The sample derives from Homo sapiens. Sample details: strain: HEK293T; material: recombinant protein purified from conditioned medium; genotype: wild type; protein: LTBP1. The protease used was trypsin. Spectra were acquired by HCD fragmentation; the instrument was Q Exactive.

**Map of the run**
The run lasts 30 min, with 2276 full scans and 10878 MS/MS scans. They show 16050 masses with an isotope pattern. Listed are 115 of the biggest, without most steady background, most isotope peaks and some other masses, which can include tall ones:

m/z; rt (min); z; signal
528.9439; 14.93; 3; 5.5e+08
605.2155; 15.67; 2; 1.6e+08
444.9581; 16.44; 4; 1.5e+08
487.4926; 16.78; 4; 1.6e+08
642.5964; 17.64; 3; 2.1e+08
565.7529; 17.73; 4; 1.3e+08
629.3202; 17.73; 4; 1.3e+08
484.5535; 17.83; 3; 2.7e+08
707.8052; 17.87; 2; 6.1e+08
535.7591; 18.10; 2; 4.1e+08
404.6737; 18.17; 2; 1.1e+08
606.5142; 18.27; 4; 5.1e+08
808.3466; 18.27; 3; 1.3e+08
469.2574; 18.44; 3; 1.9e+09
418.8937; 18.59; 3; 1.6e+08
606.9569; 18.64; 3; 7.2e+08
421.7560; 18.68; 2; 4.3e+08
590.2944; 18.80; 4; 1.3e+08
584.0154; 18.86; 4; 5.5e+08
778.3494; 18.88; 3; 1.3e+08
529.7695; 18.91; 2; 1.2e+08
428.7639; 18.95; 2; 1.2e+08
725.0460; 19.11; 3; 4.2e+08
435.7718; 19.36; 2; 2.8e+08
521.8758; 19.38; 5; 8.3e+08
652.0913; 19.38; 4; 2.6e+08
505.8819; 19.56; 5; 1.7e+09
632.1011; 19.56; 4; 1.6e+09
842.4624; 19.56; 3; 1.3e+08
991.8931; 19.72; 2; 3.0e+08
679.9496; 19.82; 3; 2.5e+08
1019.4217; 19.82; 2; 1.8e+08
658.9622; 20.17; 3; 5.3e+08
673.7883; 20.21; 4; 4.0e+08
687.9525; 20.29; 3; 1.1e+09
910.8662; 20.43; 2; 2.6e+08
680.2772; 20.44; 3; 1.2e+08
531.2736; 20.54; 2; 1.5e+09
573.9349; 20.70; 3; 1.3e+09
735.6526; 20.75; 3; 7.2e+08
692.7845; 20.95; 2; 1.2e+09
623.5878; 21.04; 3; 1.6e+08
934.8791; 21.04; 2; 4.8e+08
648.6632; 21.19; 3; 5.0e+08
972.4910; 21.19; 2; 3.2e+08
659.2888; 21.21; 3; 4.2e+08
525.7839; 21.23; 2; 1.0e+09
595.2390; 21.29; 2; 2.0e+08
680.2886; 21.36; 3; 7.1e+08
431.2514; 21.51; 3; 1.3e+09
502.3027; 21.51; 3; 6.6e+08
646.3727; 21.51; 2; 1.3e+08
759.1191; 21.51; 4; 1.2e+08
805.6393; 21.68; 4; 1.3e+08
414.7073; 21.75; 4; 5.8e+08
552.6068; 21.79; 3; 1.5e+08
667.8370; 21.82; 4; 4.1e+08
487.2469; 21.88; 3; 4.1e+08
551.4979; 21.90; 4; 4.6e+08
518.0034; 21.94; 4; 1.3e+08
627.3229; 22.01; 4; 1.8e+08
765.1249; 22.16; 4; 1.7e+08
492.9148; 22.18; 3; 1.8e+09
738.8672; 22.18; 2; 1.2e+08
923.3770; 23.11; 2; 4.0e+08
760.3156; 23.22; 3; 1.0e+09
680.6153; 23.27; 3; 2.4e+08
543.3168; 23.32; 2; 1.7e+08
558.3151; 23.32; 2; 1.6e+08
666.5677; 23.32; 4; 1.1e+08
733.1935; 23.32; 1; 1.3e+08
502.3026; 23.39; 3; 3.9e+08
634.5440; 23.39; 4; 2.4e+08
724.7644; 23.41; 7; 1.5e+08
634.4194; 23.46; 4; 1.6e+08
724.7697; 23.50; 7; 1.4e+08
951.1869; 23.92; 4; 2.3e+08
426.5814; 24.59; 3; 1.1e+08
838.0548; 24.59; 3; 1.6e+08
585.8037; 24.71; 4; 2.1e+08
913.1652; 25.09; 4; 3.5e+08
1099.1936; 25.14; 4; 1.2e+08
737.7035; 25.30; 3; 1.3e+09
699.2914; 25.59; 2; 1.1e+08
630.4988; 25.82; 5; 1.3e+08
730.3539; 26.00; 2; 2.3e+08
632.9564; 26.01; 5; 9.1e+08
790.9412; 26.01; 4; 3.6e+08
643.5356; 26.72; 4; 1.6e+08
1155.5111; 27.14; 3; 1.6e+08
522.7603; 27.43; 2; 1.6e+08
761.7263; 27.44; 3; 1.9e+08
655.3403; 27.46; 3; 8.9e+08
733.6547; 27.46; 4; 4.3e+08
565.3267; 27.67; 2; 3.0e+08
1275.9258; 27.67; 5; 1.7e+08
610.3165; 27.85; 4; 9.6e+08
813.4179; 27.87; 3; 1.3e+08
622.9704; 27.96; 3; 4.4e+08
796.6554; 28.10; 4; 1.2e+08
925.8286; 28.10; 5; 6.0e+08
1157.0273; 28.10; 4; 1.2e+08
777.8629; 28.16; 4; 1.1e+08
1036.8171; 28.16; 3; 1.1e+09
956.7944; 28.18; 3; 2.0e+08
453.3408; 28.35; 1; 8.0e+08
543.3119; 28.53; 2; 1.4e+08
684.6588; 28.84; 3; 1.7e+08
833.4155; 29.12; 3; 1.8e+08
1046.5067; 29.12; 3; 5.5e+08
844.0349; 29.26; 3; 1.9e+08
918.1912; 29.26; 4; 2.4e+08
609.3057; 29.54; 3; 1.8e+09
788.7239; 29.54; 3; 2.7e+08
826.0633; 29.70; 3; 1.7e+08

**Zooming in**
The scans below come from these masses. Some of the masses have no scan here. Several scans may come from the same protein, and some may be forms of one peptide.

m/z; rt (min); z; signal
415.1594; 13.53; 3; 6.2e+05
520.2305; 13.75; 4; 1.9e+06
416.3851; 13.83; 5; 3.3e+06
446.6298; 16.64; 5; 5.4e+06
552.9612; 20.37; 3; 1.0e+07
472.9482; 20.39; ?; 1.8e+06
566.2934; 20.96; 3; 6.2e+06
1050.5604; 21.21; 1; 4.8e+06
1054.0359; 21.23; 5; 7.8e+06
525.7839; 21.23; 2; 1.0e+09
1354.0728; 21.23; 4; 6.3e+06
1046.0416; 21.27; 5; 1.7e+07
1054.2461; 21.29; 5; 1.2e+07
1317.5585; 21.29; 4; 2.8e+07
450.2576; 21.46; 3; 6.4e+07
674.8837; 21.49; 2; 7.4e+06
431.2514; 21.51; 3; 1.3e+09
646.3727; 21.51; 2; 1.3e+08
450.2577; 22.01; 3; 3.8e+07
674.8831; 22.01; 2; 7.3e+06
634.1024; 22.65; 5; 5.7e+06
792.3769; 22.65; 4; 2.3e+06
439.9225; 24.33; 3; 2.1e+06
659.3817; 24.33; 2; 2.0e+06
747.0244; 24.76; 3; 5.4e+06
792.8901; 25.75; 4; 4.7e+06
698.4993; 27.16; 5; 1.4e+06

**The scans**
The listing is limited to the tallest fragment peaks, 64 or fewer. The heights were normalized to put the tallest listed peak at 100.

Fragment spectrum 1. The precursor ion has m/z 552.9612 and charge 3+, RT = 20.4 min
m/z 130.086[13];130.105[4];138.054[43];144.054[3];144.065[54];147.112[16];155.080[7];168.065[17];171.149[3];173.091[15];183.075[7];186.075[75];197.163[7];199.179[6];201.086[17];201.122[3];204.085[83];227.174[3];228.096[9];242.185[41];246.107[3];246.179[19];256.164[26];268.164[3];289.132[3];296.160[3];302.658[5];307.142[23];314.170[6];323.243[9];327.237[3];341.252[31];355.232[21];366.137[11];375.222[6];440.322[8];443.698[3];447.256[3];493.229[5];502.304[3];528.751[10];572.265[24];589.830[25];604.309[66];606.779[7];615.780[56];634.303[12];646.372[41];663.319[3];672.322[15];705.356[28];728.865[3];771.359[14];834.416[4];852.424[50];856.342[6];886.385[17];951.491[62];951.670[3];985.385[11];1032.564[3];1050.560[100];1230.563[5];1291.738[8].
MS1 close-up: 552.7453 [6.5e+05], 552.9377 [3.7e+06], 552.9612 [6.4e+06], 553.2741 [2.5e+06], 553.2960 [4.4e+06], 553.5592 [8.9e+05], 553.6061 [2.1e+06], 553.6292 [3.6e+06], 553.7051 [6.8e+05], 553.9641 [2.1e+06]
Potential peptides:
  IKVVFTPSIC(cam)K + O-linked sugar of composition HexNAc1Hex1 (+365.132 Da) (site open) - 0.90
Labelled peaks:
130.086 → y1-NH3
138.054 → HexNAc fragment
144.065 → HexNAc fragment
147.112 → y1
168.065 → HexNAc-2H2O
186.075 → HexNAc-H2O
201.122 → int(SI)
204.085 → HexNAc
242.185 → b2
289.132 → y2-H2O
302.658 → y5^2+
307.142 → y2
323.243 → b3-H2O
327.237 → int(KVV)
341.252 → b3
366.137 → HexHexNAc
440.322 → b4
447.256 → int(VVFT)
589.830 → y10^2+
604.309 → y5
646.372 → Y0^2+
705.356 → y6
834.416 → y7-H2O
852.424 → y7
951.491 → y8
1050.560 → y9
1291.738 → Y0

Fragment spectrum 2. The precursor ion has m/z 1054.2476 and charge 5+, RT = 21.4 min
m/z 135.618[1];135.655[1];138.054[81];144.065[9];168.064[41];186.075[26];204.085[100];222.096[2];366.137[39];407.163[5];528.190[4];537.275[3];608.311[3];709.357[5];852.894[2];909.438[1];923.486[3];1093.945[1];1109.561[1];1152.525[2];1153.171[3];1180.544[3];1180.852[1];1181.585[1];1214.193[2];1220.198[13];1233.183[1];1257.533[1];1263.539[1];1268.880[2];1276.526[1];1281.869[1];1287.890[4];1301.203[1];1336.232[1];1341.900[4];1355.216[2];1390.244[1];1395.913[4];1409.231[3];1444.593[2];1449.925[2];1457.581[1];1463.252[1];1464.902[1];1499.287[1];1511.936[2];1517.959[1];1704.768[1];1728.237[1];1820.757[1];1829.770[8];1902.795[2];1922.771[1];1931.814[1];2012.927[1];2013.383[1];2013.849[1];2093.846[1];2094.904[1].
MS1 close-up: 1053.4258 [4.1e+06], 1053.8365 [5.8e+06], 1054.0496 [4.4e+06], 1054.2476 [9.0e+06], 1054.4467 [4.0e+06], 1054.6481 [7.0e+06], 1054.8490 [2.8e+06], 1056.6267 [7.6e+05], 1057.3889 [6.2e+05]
Potential peptides:
  GSC(cam)QNSC(cam)EKGNTTTLISENGHAADTLTATNFR plus an N-glycan near 1810 Da; its composition is open, taking the precursor as the M+2 isotope peak - 0.90
Labelled peaks:
138.054 → HexNAc fragment
144.065 → HexNAc fragment
168.064 → HexNAc-2H2O
186.075 → HexNAc-H2O
204.085 → HexNAc
366.137 → HexHexNAc
528.190 → Hex2HexNAc
537.275 → y4
608.311 → y5
709.357 → y6
852.894 → y16^2+
909.438 → y17^2+
923.486 → y8
1109.561 → y10
1152.525 → Y0^3+
1220.198 → Y1^3+
1287.890 → Y2^3+
1704.768 → y16

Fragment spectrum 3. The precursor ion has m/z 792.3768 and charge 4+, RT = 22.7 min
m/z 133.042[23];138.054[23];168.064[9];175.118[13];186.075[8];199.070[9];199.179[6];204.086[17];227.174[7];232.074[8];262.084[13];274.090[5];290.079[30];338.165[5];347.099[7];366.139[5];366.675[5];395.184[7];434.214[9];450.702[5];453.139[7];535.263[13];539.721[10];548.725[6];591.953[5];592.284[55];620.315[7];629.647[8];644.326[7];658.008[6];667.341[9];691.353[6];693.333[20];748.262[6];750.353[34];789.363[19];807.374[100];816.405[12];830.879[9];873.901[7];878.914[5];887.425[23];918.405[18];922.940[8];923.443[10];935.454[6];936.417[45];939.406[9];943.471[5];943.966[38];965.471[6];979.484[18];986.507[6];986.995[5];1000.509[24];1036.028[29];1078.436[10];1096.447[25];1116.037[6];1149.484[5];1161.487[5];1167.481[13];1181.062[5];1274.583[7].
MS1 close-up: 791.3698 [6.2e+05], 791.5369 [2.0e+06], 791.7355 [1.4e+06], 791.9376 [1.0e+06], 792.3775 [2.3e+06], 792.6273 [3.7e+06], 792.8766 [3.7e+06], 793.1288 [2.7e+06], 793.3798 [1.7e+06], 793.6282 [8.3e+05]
Potential peptides:
  C(cam)EYSAHKEGVLKEEILLAC(cam)EGGTGTC(cam)VR - 0.99
Labelled peaks:
133.042 → a1
175.118 → y1
199.179 → int(IL-CO)
227.174 → int(IL)
232.074 → int(AC(cam))
262.084 → a2
290.079 → b2
338.165 → y6-H2O^2+
347.099 → int(C(cam)EG)
366.675 → y7-H2O^2+
395.184 → y8-H2O^2+
434.214 → y3
453.139 → b3
535.263 → y4
539.721 → y10-H2O^2+
548.725 → y10^2+
591.953 → b15^3+
592.284 → y5
629.647 → b16^3+
667.341 → b17^3+
693.333 → y6
748.262 → b6
750.353 → y7
789.363 → y8-H2O
807.374 → y8
830.879 → b14^2+
873.901 → y16-H2O^2+
878.914 → b15-NH3^2+
887.425 → b15^2+
918.405 → y9-H2O
935.454 → b16-NH3^2+
936.417 → y9
943.966 → b16^2+
1000.509 → b17^2+
1036.028 → b18^2+
1078.436 → y10-H2O
1096.447 → y10
1116.037 → b19^2+
1149.484 → y11-H2O
1161.487 → b10
1167.481 → y11
1274.583 → b11

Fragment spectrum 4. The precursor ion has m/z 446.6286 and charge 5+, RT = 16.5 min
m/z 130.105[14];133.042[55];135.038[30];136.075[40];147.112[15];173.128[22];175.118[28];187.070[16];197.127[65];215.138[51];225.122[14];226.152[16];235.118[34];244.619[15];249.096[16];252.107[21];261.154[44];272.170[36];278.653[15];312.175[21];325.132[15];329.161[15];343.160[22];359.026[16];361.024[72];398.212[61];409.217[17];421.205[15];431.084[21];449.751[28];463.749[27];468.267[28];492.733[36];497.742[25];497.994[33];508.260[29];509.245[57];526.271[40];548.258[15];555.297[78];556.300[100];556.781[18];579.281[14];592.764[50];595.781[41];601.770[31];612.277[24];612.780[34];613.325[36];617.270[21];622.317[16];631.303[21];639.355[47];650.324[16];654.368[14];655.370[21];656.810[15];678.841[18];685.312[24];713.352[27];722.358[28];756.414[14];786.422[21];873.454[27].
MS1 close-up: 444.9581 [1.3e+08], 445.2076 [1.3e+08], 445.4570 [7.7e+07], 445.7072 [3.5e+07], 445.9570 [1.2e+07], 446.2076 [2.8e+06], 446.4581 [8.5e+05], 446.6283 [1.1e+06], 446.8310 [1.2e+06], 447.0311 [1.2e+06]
Potential peptides:
  IKPHQGQHIGEMSFLQHNK - 0.99
Labelled peaks:
147.112 → y1
261.154 → y2
398.212 → y3
409.217 → b11^3+
463.749 → b8^2+
508.260 → y4-H2O
509.245 → y4-NH3
526.271 → y4
548.258 → int(PHQGQ)
595.781 → y10^2+
613.325 → b11^2+
639.355 → y5
678.841 → b12^2+
685.312 → int(PHQGQH)
713.352 → b13-H2O^2+
722.358 → b13^2+
786.422 → y6
873.454 → y7

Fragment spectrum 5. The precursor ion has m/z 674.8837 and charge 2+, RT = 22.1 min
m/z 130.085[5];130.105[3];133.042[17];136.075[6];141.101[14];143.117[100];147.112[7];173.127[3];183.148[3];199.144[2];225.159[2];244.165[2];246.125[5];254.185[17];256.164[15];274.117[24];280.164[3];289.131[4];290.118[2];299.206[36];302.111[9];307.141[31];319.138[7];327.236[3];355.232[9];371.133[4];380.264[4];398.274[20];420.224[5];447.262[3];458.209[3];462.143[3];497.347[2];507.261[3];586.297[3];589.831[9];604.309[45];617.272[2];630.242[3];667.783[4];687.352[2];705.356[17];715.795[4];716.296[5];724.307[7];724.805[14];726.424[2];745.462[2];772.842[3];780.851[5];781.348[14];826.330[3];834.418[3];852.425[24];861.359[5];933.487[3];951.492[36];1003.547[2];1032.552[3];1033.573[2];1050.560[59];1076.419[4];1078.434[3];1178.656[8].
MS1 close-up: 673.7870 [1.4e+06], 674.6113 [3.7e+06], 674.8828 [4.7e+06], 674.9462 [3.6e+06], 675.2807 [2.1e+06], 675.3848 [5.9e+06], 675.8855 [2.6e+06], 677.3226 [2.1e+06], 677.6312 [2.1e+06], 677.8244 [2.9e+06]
Potential peptides:
  (cam)-IKVVFTPSIC(cam)K - 0.90
Labelled peaks:
130.085 → y1-NH3
133.042 → C(cam) immonium
143.117 → a1
147.112 → y1
199.144 → int(VV)
289.131 → y2-H2O
290.118 → y2-NH3
299.206 → b2
307.141 → y2
327.236 → int(KVV)
380.264 → b3-H2O
398.274 → b3
420.224 → y3
497.347 → b4
507.261 → y4
586.297 → y5-H2O
589.831 → y10^2+
604.309 → y5
687.352 → y6-H2O
705.356 → y6
745.462 → b6
834.418 → y7-H2O
852.425 → y7
933.487 → y8-H2O
951.492 → y8
1032.552 → y9-H2O
1050.560 → y9
1178.656 → y10

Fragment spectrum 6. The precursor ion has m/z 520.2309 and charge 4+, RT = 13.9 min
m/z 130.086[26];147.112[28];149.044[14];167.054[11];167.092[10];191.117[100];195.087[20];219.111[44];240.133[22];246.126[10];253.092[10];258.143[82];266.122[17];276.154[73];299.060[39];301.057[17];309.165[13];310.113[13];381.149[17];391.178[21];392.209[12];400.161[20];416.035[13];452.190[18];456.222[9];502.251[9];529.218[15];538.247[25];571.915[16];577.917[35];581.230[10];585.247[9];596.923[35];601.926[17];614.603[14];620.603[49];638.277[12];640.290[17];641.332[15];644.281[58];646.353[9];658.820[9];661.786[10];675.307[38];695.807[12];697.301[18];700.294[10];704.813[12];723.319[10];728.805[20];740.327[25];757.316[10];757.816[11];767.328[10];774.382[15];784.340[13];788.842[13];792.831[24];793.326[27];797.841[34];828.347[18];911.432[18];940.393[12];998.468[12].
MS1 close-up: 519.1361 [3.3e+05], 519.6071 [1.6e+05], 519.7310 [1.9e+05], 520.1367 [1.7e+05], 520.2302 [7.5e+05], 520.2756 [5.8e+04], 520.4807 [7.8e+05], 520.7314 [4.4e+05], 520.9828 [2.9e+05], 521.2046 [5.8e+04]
Potential peptides:
  FAAGHDAEGSHSHVHFDEK - 0.99
Labelled peaks:
130.086 → y1-NH3
147.112 → y1
167.092 → int(GH-CO)
191.117 → a2
195.087 → int(GH)
219.111 → b2
253.092 → int(HD)
258.143 → y2-H2O
266.122 → int(AGH)
276.154 → y2
310.113 → int(GHD)
381.149 → int(AGHD)
391.178 → y3
400.161 → int(HFD)
456.222 → y7^2+
538.247 → y4
577.917 → y15^3+
596.923 → y16^3+
620.603 → y17^3+
640.290 → y11^2+
644.281 → y18^3+
675.307 → y5
695.807 → y12-H2O^2+
704.813 → y12^2+
740.327 → y13^2+
774.382 → y6
788.842 → y14-H2O^2+
797.841 → y14^2+
911.432 → y7
998.468 → y8

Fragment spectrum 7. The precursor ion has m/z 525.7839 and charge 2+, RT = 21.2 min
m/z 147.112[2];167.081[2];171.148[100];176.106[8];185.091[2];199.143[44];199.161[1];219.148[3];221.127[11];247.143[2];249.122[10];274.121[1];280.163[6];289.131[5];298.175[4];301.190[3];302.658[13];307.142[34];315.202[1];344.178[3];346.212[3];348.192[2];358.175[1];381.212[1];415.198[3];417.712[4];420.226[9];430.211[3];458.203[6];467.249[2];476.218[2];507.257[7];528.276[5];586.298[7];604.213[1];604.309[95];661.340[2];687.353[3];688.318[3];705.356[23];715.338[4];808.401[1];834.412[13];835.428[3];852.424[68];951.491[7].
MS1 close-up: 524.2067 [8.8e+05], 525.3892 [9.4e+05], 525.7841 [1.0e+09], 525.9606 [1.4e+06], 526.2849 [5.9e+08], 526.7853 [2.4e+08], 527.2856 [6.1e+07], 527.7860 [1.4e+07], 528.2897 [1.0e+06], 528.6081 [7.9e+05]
Relative to scan 5, the neutral mass is about 298.20 Da lighter. Recurring here: scan 5's y1, y2, y3, y4, y5, y6, y7 and y8. Moved by the same mass: scan 5's b4 to 199.143 (b2 here).
Potential peptides:
  VVFTPSIC(cam)K - 0.99
Labelled peaks:
147.112 → y1
167.081 → int(PS-H2O)
171.148 → a2
185.091 → int(PS)
199.143 → b2
219.148 → int(VF-CO)
221.127 → int(FT-CO)
247.143 → int(VF)
249.122 → int(FT)
274.121 → int(IC(cam))
280.163 → int(PSI-H2O)
289.131 → y2-H2O
298.175 → int(PSI)
302.658 → y5^2+
307.142 → y2
344.178 → y6-H2O^2+
346.212 → b3
348.192 → int(VFT)
417.712 → y7-H2O^2+
420.226 → y3
458.203 → int(PSIC(cam))
467.249 → y8-H2O^2+
507.257 → y4
586.298 → y5-H2O
604.309 → y5
705.356 → y6
834.412 → y7-H2O
852.424 → y7
951.491 → y8

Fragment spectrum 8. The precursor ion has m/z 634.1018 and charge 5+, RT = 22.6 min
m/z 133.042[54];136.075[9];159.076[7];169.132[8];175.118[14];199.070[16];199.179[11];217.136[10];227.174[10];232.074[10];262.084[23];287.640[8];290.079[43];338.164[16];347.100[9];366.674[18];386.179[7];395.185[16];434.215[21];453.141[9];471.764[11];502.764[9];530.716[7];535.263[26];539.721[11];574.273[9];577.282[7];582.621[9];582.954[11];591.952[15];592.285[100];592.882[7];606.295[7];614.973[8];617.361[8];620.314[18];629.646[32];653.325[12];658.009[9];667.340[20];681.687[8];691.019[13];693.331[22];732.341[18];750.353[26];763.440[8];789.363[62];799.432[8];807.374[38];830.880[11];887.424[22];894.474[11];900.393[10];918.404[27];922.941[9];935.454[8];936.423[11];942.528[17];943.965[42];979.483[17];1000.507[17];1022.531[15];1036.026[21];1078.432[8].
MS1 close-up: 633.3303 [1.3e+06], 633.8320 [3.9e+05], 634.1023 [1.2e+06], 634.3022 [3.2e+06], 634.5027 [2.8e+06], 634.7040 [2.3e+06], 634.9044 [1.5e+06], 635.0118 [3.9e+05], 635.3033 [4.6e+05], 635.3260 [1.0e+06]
The same neutral mass as scan 3, in a different charge state and at about the same time. Shared peaks include scan 3's y1, y3, y4, y5, y6, y7, y8 and y9.
Potential peptides:
  C(cam)EYSAHKEGVLKEEILLAC(cam)EGGTGTC(cam)VR - 0.99
Labelled peaks:
133.042 → a1
136.075 → Y immonium
159.076 → int(SA)
175.118 → y1
199.179 → int(IL-CO)
227.174 → int(IL)
232.074 → int(AC(cam))
262.084 → a2
287.640 → y5-H2O^2+
290.079 → b2
338.164 → y6-H2O^2+
347.100 → int(C(cam)EG)
366.674 → y7-H2O^2+
395.185 → y8-H2O^2+
434.215 → y3
453.141 → b3
535.263 → y4
539.721 → y10-H2O^2+
574.273 → y5-H2O
591.952 → b15^3+
592.285 → y5
629.646 → b16^3+
667.340 → b17^3+
691.019 → b18^3+
693.331 → y6
732.341 → y7-H2O
750.353 → y7
789.363 → y8-H2O
807.374 → y8
830.880 → b14^2+
887.424 → b15^2+
918.404 → y9-H2O
935.454 → b16-NH3^2+
936.423 → y9
943.965 → b16^2+
1000.507 → b17^2+
1036.026 → b18^2+
1078.432 → y10-H2O

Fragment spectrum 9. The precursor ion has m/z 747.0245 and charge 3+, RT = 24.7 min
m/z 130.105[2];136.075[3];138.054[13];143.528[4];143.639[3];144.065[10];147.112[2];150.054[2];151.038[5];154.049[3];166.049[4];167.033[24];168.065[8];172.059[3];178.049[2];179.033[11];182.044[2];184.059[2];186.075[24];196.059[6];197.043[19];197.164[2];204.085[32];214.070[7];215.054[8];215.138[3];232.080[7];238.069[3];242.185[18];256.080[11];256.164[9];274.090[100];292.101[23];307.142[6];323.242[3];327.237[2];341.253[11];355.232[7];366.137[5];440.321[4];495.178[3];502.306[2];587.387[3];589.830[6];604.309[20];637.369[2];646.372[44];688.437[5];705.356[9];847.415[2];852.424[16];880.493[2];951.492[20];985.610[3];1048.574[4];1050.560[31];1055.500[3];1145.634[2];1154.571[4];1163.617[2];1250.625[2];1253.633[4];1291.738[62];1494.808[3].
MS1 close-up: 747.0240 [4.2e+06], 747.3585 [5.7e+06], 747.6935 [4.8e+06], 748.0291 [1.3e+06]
Potential peptides:
  IKVVFTPSIC(cam)K, carrying O-linked sugar of composition HexNAc1Hex1NeuAc2 (+947.323 Da) at an undetermined site - 0.90
Labelled peaks:
138.054 → HexNAc fragment
144.065 → HexNAc fragment
147.112 → y1
168.065 → HexNAc-2H2O
186.075 → HexNAc-H2O
204.085 → HexNAc
242.185 → b2
274.090 → NeuAc-H2O
292.101 → NeuAc
307.142 → y2
323.242 → b3-H2O
327.237 → int(KVV)
341.253 → b3
366.137 → HexHexNAc
440.321 → b4
587.387 → b5
589.830 → y10^2+
604.309 → y5
646.372 → Y0^2+
688.437 → b6
705.356 → y6
852.424 → y7
951.492 → y8
985.610 → b9
1050.560 → y9
1145.634 → b10
1291.738 → Y0
1494.808 → Y1

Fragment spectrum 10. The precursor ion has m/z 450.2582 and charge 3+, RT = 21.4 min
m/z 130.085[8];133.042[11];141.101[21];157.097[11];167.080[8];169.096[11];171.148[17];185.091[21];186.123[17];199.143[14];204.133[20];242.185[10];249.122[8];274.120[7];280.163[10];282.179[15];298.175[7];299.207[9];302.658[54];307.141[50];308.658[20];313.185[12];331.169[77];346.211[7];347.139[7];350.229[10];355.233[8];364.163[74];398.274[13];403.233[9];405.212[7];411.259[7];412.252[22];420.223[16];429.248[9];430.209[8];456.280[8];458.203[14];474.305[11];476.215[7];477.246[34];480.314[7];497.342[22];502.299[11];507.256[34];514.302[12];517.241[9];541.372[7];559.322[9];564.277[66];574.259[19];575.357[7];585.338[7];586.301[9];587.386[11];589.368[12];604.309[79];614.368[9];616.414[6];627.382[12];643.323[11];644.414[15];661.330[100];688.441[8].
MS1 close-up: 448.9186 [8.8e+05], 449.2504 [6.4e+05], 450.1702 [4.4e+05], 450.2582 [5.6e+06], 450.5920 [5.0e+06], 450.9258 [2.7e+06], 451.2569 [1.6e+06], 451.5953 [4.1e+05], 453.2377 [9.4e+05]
Potential peptides:
  (cam)-IKVVFTPSIC(cam)K - 0.40
  IK(cam)VVFTPSIC(cam)K - 0.30
The peaks do not settle the modification site.
Labelled peaks (first sequence):
130.085 → y1-NH3
133.042 → C(cam) immonium
141.101 → b2-H2O^2+
280.163 → int(PSI-H2O)
282.179 → b2-NH3
298.175 → int(PSI)
299.207 → b2
302.658 → y5^2+
307.141 → y2
346.211 → int(VVF)
398.274 → b3
420.223 → y3
458.203 → int(PSIC(cam))
474.305 → int(KVVF)
480.314 → b4-NH3
497.342 → b4
507.256 → y4
586.301 → y5-H2O
604.309 → y5
616.414 → a5
627.382 → b5-NH3
644.414 → b5

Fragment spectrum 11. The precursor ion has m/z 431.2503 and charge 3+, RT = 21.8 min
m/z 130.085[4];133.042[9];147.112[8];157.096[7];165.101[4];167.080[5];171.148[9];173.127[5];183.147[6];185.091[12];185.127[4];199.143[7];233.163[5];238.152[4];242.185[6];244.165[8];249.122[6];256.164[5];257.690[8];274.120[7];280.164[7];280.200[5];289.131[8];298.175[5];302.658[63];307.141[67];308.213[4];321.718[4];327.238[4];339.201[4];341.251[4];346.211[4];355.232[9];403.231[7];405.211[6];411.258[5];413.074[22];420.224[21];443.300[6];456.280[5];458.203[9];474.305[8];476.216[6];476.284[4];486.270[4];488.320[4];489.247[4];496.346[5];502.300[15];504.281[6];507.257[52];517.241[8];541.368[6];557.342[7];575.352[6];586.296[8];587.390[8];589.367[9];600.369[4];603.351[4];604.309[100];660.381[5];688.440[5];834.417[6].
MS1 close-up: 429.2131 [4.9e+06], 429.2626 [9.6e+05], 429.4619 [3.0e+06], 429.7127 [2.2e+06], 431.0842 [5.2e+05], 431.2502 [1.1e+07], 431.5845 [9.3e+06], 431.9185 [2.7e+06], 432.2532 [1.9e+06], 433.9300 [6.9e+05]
Compared with scan 5, this peptide measures about 57.02 Da lighter. The peaks in common include scan 5's y1, y2, y3, y4 and y5. Moved by the same mass: scan 5's b2 to 242.185, b3 to 341.251, b6 to 688.440.
Potential peptides:
  IKVVFTPSIC(cam)K - 0.99
Labelled peaks:
130.085 → y1-NH3
133.042 → C(cam) immonium
147.112 → y1
157.096 → int(PS-CO)
167.080 → int(PS-H2O)
171.148 → int(VV-CO)
185.091 → int(PS)
199.143 → int(VV)
242.185 → b2
249.122 → int(FT)
274.120 → int(IC(cam))
280.164 → int(PSI-H2O)
289.131 → y2-H2O
298.175 → int(PSI)
302.658 → y5^2+
307.141 → y2
327.238 → int(KVV)
341.251 → b3
346.211 → int(VVF)
420.224 → y3
458.203 → int(PSIC(cam))
474.305 → int(KVVF)
489.247 → y4-H2O
507.257 → y4
586.296 → y5-H2O
587.390 → b5
604.309 → y5
688.440 → b6
834.417 → y7-H2O

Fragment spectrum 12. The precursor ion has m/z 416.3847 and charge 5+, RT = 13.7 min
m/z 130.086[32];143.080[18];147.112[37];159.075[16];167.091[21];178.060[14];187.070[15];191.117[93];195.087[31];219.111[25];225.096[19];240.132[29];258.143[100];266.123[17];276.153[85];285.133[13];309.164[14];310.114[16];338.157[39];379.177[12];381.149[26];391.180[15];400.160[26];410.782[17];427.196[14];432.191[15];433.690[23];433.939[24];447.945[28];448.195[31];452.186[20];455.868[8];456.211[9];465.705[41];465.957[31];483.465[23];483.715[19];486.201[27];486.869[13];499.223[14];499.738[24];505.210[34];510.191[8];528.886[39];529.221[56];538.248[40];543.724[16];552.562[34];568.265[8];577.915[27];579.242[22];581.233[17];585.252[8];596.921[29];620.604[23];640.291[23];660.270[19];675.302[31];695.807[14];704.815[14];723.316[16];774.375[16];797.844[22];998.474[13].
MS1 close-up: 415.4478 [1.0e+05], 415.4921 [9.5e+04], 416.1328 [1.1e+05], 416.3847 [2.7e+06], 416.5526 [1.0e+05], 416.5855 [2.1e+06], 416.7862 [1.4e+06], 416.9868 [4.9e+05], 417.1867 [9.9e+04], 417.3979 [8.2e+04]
The same neutral mass as scan 6, at another charge and at about the same time. Recurring here: that scan's y6, y8, y11^2+, y12^2+, y14^2+, y15^3+, y16^3+ and y17^3+.
Potential peptides:
  FAAGHDAEGSHSHVHFDEK - 0.99
Labelled peaks:
130.086 → y1-NH3
143.080 → int(AA)
147.112 → y1
159.075 → int(DA-CO)
167.091 → int(GH-CO)
187.070 → int(DA)
191.117 → a2
195.087 → int(GH)
219.111 → b2
225.096 → int(SH)
258.143 → y2-H2O
266.123 → int(AGH)
276.153 → y2
285.133 → int(HF)
310.114 → int(GHD)
338.157 → y5^2+
379.177 → y9^3+
381.149 → int(AGHD)
391.180 → y3
400.160 → int(HFD)
427.196 → y11^3+
499.223 → int(VHFD)
499.738 → y8^2+
538.248 → y4
568.265 → y9^2+
577.915 → y15^3+
596.921 → y16^3+
620.604 → y17^3+
640.291 → y11^2+
675.302 → y5
695.807 → y12-H2O^2+
704.815 → y12^2+
774.375 → y6
797.844 → y14^2+
998.474 → y8

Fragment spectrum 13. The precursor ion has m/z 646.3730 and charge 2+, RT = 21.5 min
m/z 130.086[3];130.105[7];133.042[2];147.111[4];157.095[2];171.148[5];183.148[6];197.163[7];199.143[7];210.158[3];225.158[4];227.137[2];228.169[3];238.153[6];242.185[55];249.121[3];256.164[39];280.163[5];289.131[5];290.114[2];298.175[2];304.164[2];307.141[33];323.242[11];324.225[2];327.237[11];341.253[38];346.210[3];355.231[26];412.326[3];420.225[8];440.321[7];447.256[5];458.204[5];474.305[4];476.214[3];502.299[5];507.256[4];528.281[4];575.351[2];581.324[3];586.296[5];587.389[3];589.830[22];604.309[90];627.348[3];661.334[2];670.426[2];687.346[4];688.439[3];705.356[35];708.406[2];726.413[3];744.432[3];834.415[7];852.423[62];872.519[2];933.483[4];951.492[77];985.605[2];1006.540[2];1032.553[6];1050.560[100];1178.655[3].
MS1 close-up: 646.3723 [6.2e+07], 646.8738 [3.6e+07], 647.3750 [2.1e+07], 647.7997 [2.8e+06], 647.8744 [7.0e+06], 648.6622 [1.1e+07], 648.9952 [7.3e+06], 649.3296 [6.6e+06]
The same neutral mass as scan 11, at another charge and at about the same time. Shared peaks include that scan's b3, b5, b6, y1, y2, y3, y4 and y5.
Potential peptides:
  IKVVFTPSIC(cam)K - 0.99
Labelled peaks:
130.086 → y1-NH3
133.042 → C(cam) immonium
147.111 → y1
171.148 → int(VV-CO)
199.143 → int(VV)
225.158 → b2-NH3
228.169 → int(KV)
242.185 → b2
249.121 → int(FT)
280.163 → int(PSI-H2O)
289.131 → y2-H2O
290.114 → y2-NH3
298.175 → int(PSI)
307.141 → y2
323.242 → b3-H2O
324.225 → b3-NH3
327.237 → int(KVV)
341.253 → b3
346.210 → int(VVF)
412.326 → a4
420.225 → y3
440.321 → b4
447.256 → int(VVFT)
458.204 → int(PSIC(cam))
474.305 → int(KVVF)
507.256 → y4
586.296 → y5-H2O
587.389 → b5
589.830 → y10^2+
604.309 → y5
670.426 → b6-H2O
687.346 → y6-H2O
688.439 → b6
705.356 → y6
834.415 → y7-H2O
852.423 → y7
872.519 → b8
933.483 → y8-H2O
951.492 → y8
985.605 → b9
1032.553 → y9-H2O
1050.560 → y9
1178.655 → y10

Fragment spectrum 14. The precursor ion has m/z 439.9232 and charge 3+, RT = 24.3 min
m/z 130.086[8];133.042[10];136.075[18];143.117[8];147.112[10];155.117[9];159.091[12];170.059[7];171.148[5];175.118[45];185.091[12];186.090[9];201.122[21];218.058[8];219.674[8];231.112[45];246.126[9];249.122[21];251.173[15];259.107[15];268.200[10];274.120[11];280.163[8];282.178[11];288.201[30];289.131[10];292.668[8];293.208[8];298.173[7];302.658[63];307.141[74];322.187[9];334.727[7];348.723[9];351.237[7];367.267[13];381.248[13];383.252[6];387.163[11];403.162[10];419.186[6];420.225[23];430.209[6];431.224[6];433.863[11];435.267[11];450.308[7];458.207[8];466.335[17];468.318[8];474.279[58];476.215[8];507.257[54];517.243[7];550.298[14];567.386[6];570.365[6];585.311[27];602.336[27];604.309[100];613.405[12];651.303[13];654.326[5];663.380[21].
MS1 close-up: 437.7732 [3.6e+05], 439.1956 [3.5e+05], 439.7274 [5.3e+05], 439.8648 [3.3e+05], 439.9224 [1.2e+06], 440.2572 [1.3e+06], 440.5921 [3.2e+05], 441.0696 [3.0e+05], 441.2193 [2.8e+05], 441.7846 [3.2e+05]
Against scan 13, the neutral mass is about 26.02 Da heavier. Recurring here: scan 13's y1, y2, y3, y4 and y5. Moved by the same mass: that scan's b2 to 268.200, b3 to 367.267, b4 to 466.335, b5 to 613.405.
Potential peptides:
  (+26)-IKVVFTPSIC(cam)K - 0.85
Labelled peaks:
130.086 → y1-NH3
133.042 → C(cam) immonium
147.112 → y1
251.173 → b2-NH3
268.200 → b2
280.163 → int(PSI-H2O)
289.131 → y2-H2O
298.173 → int(PSI)
302.658 → y5^2+
307.141 → y2
348.723 → b6-H2O^2+
367.267 → b3
420.225 → y3
458.207 → int(PSIC(cam))
466.335 → b4
507.257 → y4
604.309 → y5
613.405 → b5

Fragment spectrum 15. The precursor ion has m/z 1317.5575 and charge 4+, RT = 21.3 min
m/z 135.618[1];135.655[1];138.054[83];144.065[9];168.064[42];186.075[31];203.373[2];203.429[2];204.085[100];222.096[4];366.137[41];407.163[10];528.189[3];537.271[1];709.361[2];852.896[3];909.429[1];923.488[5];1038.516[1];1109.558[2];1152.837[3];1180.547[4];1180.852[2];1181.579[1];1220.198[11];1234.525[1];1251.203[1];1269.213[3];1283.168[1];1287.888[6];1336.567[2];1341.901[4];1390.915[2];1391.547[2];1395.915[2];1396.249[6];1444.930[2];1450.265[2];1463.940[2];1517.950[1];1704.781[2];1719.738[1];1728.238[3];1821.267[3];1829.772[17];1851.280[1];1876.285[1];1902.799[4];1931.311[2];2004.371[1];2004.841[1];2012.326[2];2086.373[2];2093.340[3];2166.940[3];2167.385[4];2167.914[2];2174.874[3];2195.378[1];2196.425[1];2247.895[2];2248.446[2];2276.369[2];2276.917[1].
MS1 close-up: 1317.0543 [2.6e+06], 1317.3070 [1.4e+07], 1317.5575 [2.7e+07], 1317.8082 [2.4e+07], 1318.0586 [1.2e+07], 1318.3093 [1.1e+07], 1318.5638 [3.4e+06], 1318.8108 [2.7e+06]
Potential peptides: unidentified

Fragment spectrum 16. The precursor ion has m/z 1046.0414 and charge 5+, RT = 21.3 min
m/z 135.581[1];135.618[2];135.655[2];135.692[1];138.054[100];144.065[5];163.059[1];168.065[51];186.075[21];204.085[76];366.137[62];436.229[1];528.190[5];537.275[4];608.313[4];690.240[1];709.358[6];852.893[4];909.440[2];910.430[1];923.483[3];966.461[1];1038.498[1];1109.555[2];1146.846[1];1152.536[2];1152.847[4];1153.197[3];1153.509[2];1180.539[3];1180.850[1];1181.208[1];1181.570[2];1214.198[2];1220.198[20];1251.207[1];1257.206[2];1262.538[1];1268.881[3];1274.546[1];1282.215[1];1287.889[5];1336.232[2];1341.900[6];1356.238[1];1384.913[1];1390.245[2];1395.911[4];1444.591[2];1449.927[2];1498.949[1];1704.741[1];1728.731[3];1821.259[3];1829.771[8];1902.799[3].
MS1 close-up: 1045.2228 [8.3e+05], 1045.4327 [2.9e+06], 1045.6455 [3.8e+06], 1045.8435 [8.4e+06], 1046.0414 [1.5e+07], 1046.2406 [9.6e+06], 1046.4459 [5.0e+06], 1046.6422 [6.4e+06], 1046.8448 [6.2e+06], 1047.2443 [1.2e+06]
Potential peptides:
  GSC(cam)QNSC(cam)EKGNTTTLISENGHAADTLTATNFR with an N-glycan of about 1769 Da, composition not settled, taking the precursor as the M+2 isotope peak - 0.90
Labelled peaks:
138.054 → HexNAc fragment
144.065 → HexNAc fragment
168.065 → HexNAc-2H2O
186.075 → HexNAc-H2O
204.085 → HexNAc
366.137 → HexHexNAc
436.229 → y3
528.190 → Hex2HexNAc
537.275 → y4
608.313 → y5
709.358 → y6
852.893 → y16^2+
909.440 → y17^2+
923.483 → y8
1109.555 → y10
1220.198 → Y1^3+
1287.889 → Y2^3+

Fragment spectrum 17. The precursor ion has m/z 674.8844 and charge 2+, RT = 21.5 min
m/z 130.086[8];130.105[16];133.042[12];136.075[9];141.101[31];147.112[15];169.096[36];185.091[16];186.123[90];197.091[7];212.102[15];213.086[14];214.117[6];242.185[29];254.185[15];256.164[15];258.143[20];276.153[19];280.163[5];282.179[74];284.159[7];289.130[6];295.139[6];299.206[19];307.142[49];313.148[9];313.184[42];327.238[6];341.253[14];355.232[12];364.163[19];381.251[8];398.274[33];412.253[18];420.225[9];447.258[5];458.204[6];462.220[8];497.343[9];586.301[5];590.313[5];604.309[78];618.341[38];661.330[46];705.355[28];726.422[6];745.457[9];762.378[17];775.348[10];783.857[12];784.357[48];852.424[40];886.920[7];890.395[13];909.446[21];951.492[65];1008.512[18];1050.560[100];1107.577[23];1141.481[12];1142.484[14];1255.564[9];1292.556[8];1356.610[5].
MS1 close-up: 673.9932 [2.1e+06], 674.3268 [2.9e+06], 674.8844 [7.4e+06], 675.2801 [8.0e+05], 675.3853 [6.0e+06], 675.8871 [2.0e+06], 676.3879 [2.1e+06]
Same precursor as scan 5. A modification may sit on another residue here, which would move the fragments between the two sites. The peaks in common include that scan's y1, y2, y3, y5, y6, y7, y8 and y9.
Potential peptides:
  IK(cam)VVFTPSIC(cam)K - 0.70
  (cam)-IKVVFTPSIC(cam)K - 0.05
The peaks do not settle the modification site.
Labelled peaks (first sequence):
130.086 → y1-NH3
133.042 → C(cam) immonium
147.112 → y1
185.091 → int(PS)
282.179 → b2-NH3
289.130 → y2-H2O
299.206 → b2
307.142 → y2
381.251 → b3-NH3
398.274 → b3
420.225 → y3
447.258 → int(VVFT)
458.204 → int(PSIC(cam))
497.343 → b4
586.301 → y5-H2O
604.309 → y5
618.341 → y10^2+
705.355 → y6
745.457 → b6
852.424 → y7
951.492 → y8
1050.560 → y9

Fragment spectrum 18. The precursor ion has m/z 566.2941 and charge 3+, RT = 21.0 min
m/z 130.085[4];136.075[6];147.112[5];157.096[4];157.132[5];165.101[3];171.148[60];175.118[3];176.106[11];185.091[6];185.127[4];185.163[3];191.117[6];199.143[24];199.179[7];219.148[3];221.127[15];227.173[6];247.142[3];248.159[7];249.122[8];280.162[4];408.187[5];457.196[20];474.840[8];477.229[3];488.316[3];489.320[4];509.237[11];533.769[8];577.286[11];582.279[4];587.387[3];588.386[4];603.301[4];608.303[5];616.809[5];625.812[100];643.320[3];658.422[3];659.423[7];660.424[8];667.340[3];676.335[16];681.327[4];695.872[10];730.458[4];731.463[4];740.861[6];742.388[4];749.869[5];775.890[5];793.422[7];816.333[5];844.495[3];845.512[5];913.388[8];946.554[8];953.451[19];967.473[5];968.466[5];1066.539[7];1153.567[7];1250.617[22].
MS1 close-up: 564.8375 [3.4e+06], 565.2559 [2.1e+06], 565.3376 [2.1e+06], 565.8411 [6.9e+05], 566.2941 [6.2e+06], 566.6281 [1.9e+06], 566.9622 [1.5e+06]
Against scan 7, the neutral mass is about 646.31 Da heavier. Recurring here: that scan's b2 and y1. Moved by the same mass, divided by the ion's charge: that scan's y2 to 953.451 (y7 here), y3 to 1066.539 (y8 here), y4 to 1153.567 (y9 here), y5 to 1250.617 (y10 here), y5^2+ to 625.812 (y10^2+ here).
Potential peptides:
  VVFTPSIC(cam)K(cam)VTC(cam)TK - 0.90
Labelled peaks:
130.085 → y1-NH3
147.112 → y1
157.096 → int(PS-CO)
171.148 → a2
185.091 → int(PS)
199.143 → b2
219.148 → int(VF-CO)
221.127 → int(FT-CO)
247.142 → int(VF)
248.159 → y2
249.122 → int(FT)
408.187 → y3
477.229 → y7^2+
509.237 → y4
533.769 → y8^2+
577.286 → y9^2+
608.303 → y5
616.809 → y10-H2O^2+
625.812 → y10^2+
643.320 → int(PSIC(cam)K(cam))
676.335 → y11^2+
740.861 → y12-H2O^2+
742.388 → int(PSIC(cam)K(cam)V)
749.869 → y12^2+
775.890 → b13^2+
793.422 → y6
953.451 → y7
1066.539 → y8
1153.567 → y9
1250.617 → y10

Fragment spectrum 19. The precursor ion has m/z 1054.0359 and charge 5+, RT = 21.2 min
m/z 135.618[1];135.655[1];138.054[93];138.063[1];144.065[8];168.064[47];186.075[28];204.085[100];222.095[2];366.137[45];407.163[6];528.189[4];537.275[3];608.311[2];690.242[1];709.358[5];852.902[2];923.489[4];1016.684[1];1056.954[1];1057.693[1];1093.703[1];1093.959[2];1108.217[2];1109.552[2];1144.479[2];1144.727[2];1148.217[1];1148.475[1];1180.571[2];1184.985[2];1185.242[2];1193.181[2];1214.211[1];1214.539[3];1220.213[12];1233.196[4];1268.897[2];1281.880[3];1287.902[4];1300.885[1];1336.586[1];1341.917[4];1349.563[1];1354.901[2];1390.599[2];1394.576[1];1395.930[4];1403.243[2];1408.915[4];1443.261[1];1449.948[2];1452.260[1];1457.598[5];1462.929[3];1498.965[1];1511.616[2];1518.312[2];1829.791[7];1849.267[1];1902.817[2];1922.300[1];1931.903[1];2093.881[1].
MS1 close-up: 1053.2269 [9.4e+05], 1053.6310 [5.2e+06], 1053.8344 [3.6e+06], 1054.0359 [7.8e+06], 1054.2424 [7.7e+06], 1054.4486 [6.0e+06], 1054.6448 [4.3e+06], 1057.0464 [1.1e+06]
Potential peptides: no reliable match

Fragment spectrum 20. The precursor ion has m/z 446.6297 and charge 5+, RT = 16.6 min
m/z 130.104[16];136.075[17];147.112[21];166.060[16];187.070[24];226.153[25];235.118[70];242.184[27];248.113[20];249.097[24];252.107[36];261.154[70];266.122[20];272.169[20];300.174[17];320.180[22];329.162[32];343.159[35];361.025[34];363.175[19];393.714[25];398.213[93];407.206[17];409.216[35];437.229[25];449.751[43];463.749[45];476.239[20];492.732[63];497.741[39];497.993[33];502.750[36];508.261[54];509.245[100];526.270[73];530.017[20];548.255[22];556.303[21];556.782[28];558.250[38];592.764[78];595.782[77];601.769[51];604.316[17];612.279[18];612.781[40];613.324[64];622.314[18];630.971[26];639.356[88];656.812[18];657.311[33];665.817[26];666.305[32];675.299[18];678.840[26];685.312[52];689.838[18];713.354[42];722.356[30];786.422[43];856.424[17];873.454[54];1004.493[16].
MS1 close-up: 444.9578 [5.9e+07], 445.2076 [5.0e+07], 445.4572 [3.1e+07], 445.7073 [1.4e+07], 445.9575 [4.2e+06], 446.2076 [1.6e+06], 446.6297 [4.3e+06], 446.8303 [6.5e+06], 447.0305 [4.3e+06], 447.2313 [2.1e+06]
The same precursor as scan 4 and at about the same time. The peaks in common include scan 4's y1, y2, y3, y4, y5, y6, y7 and y10^2+.
Potential peptides:
  IKPHQGQHIGEMSFLQHNK - 0.99
Labelled peaks:
147.112 → y1
187.070 → int(GE)
226.153 → int(KP)
235.118 → int(PH)
242.184 → b2
252.107 → int(HN)
261.154 → y2
266.122 → int(HQ)
320.180 → y5^2+
363.175 → int(PHQ)
393.714 → y6^2+
398.213 → y3
409.216 → b11^3+
437.229 → y7^2+
463.749 → b8^2+
502.750 → y8^2+
508.261 → y4-H2O
509.245 → y4-NH3
526.270 → y4
548.255 → int(PHQGQ)
595.782 → y10^2+
604.316 → b11-H2O^2+
613.324 → b11^2+
630.971 → y16^3+
639.356 → y5
678.840 → b12^2+
685.312 → int(PHQGQH)
713.354 → b13-H2O^2+
722.356 → b13^2+
786.422 → y6
856.424 → y7-NH3
873.454 → y7
1004.493 → y8

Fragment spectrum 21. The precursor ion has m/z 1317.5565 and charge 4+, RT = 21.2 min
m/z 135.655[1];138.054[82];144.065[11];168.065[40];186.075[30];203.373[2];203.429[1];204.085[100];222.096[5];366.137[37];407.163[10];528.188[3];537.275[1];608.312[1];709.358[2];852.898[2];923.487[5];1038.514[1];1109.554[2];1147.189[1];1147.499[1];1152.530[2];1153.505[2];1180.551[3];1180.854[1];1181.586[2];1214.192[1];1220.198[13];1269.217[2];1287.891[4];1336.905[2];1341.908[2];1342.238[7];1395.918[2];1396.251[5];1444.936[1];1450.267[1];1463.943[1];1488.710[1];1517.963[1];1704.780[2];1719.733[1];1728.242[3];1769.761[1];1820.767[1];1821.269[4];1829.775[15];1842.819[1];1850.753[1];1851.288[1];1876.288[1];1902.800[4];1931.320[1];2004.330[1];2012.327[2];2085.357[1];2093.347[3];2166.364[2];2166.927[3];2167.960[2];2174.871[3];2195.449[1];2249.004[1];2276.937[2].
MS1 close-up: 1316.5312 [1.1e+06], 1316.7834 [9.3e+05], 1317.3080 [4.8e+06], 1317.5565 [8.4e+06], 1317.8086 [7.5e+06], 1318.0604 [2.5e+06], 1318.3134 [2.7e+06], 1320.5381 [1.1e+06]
Potential peptides:
  GSC(cam)QNSC(cam)EKGNTTTLISENGHAADTLTATNFR, glycosylated (about 1810 Da of glycan, composition uncertain), taking the precursor as the M+2 isotope peak - 0.90
Labelled peaks:
138.054 → HexNAc fragment
144.065 → HexNAc fragment
168.065 → HexNAc-2H2O
186.075 → HexNAc-H2O
204.085 → HexNAc
366.137 → HexHexNAc
528.188 → Hex2HexNAc
537.275 → y4
608.312 → y5
709.358 → y6
852.898 → y16^2+
923.487 → y8
1038.514 → y9
1109.554 → y10
1220.198 → Y1^3+
1287.891 → Y2^3+
1341.908 → Y3^3+
1342.238 → Y3^3+ iso1
1488.710 → y14
1704.780 → y16
1820.767 → b17-H2O

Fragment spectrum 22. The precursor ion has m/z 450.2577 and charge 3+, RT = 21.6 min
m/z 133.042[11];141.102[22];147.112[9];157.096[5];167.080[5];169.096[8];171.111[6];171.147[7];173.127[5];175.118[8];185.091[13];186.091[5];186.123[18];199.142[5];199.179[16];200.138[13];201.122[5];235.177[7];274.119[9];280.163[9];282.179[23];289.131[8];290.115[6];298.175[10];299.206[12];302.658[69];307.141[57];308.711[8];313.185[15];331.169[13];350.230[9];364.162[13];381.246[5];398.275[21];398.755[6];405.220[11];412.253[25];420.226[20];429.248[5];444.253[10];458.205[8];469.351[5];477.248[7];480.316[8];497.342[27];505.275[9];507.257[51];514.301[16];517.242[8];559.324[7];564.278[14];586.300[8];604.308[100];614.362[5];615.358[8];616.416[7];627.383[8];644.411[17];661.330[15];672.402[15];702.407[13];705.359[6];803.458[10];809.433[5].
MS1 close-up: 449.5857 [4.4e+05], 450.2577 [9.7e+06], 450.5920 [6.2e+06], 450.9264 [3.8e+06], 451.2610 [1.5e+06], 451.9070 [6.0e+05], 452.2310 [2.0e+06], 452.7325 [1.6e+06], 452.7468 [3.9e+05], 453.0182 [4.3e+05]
The same neutral mass as scan 5, at another charge and at about the same time. Shared peaks include that scan's b3, b4, y1, y2, y3, y4, y5 and y6.
Potential peptides:
  (cam)-IKVVFTPSIC(cam)K - 0.75
  IK(cam)VVFTPSIC(cam)K - 0.10
The peaks do not settle the modification site.
Labelled peaks (first sequence):
133.042 → C(cam) immonium
141.102 → b2-H2O^2+
147.112 → y1
157.096 → int(PS-CO)
167.080 → int(PS-H2O)
171.111 → b1
171.147 → int(VV-CO)
173.127 → int(SI-CO)
185.091 → int(PS)
199.142 → int(VV)
201.122 → int(SI)
274.119 → int(IC(cam))
280.163 → int(PSI-H2O)
282.179 → b2-NH3
289.131 → y2-H2O
290.115 → y2-NH3
298.175 → int(PSI)
299.206 → b2
302.658 → y5^2+
307.141 → y2
381.246 → b3-NH3
398.275 → b3
420.226 → y3
444.253 → prec-H2O^3+
458.205 → int(PSIC(cam))
469.351 → a4
480.316 → b4-NH3
497.342 → b4
507.257 → y4
586.300 → y5-H2O
604.308 → y5
616.416 → a5
627.383 → b5-NH3
644.411 → b5
705.359 → y6

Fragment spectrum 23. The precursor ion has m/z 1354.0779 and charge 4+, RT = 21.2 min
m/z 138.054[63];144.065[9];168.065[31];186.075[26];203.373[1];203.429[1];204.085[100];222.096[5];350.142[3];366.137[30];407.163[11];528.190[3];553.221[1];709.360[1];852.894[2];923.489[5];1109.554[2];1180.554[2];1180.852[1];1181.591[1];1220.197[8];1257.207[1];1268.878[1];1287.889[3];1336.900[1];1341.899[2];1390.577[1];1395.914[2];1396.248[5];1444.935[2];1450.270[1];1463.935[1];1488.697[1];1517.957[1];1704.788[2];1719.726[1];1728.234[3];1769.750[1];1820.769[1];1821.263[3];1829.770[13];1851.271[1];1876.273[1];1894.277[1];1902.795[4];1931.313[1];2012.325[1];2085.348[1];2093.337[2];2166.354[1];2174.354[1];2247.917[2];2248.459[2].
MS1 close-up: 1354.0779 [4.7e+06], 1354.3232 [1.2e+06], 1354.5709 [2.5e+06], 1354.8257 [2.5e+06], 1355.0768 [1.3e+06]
Potential peptides: none found

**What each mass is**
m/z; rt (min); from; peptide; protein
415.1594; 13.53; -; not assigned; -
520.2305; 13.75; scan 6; FAAGHDAEGSHSHVHFDEK; ADISSP
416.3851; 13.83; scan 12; FAAGHDAEGSHSHVHFDEK; ADISSP
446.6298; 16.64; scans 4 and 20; IKPHQGQHIGEMSFLQHNK; VEGFA
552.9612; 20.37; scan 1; IKVVFTPSIC(cam)K and O-linked sugar of composition HexNAc1Hex1 (+365.132 Da), position not fixed by the fragments; LTBP1
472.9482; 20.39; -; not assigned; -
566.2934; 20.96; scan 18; VVFTPSIC(cam)K(cam)VTC(cam)TK; LTBP1
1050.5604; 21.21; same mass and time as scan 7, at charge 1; VVFTPSIC(cam)K; LTBP1
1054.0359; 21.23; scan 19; not assigned; -
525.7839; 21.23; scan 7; VVFTPSIC(cam)K; LTBP1
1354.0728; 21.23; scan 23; not assigned; -
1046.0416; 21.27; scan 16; GSC(cam)QNSC(cam)EKGNTTTLISENGHAADTLTATNFR with an N-glycan of about 1769 Da, composition not settled, taking the precursor as the M+2 isotope peak; LTBP1
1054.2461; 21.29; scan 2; GSC(cam)QNSC(cam)EKGNTTTLISENGHAADTLTATNFR, glycosylated (about 1810 Da of glycan, composition uncertain), taking the precursor as the M+2 isotope peak; LTBP1
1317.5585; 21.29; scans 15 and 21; GSC(cam)QNSC(cam)EKGNTTTLISENGHAADTLTATNFR with an N-glycan of about 1810 Da, composition not settled, taking the precursor as the M+2 isotope peak; LTBP1
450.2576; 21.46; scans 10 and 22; (cam)-IKVVFTPSIC(cam)K (site uncertain); LTBP1
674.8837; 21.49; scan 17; IK(cam)VVFTPSIC(cam)K (uncertain); LTBP1, if the peptide is right
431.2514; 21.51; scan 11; IKVVFTPSIC(cam)K; LTBP1
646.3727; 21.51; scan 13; IKVVFTPSIC(cam)K; LTBP1
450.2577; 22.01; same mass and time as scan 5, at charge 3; (cam)-IKVVFTPSIC(cam)K; LTBP1
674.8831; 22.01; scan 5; (cam)-IKVVFTPSIC(cam)K; LTBP1
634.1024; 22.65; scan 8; C(cam)EYSAHKEGVLKEEILLAC(cam)EGGTGTC(cam)VR; ADISSP
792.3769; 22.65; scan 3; C(cam)EYSAHKEGVLKEEILLAC(cam)EGGTGTC(cam)VR; ADISSP
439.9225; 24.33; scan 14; (+26)-IKVVFTPSIC(cam)K; LTBP1
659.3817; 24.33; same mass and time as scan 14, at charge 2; (+26)-IKVVFTPSIC(cam)K; LTBP1
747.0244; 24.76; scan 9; IKVVFTPSIC(cam)K plus O-linked sugar of composition HexNAc1Hex1NeuAc2 (+947.323 Da), site not determined; LTBP1
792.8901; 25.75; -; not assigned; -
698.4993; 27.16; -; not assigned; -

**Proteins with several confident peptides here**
- Scans 1, 2, 5, 7, 9, 11, 13, 14, 16, 18, 21 and 22: 4 peptides of Latent-transforming growth factor beta-binding protein 1 (LTBP1, Q14766). These scans cover residues 352-399 of its 1721 residues. Scans 10 and 17 may belong here too.
- Scans 3, 6, 8 and 12: 2 peptides of Adipose-secreted signaling protein (ADISSP, Q9GZN8). These scans cover residues 17-35 and 106-133 of its 174 residues.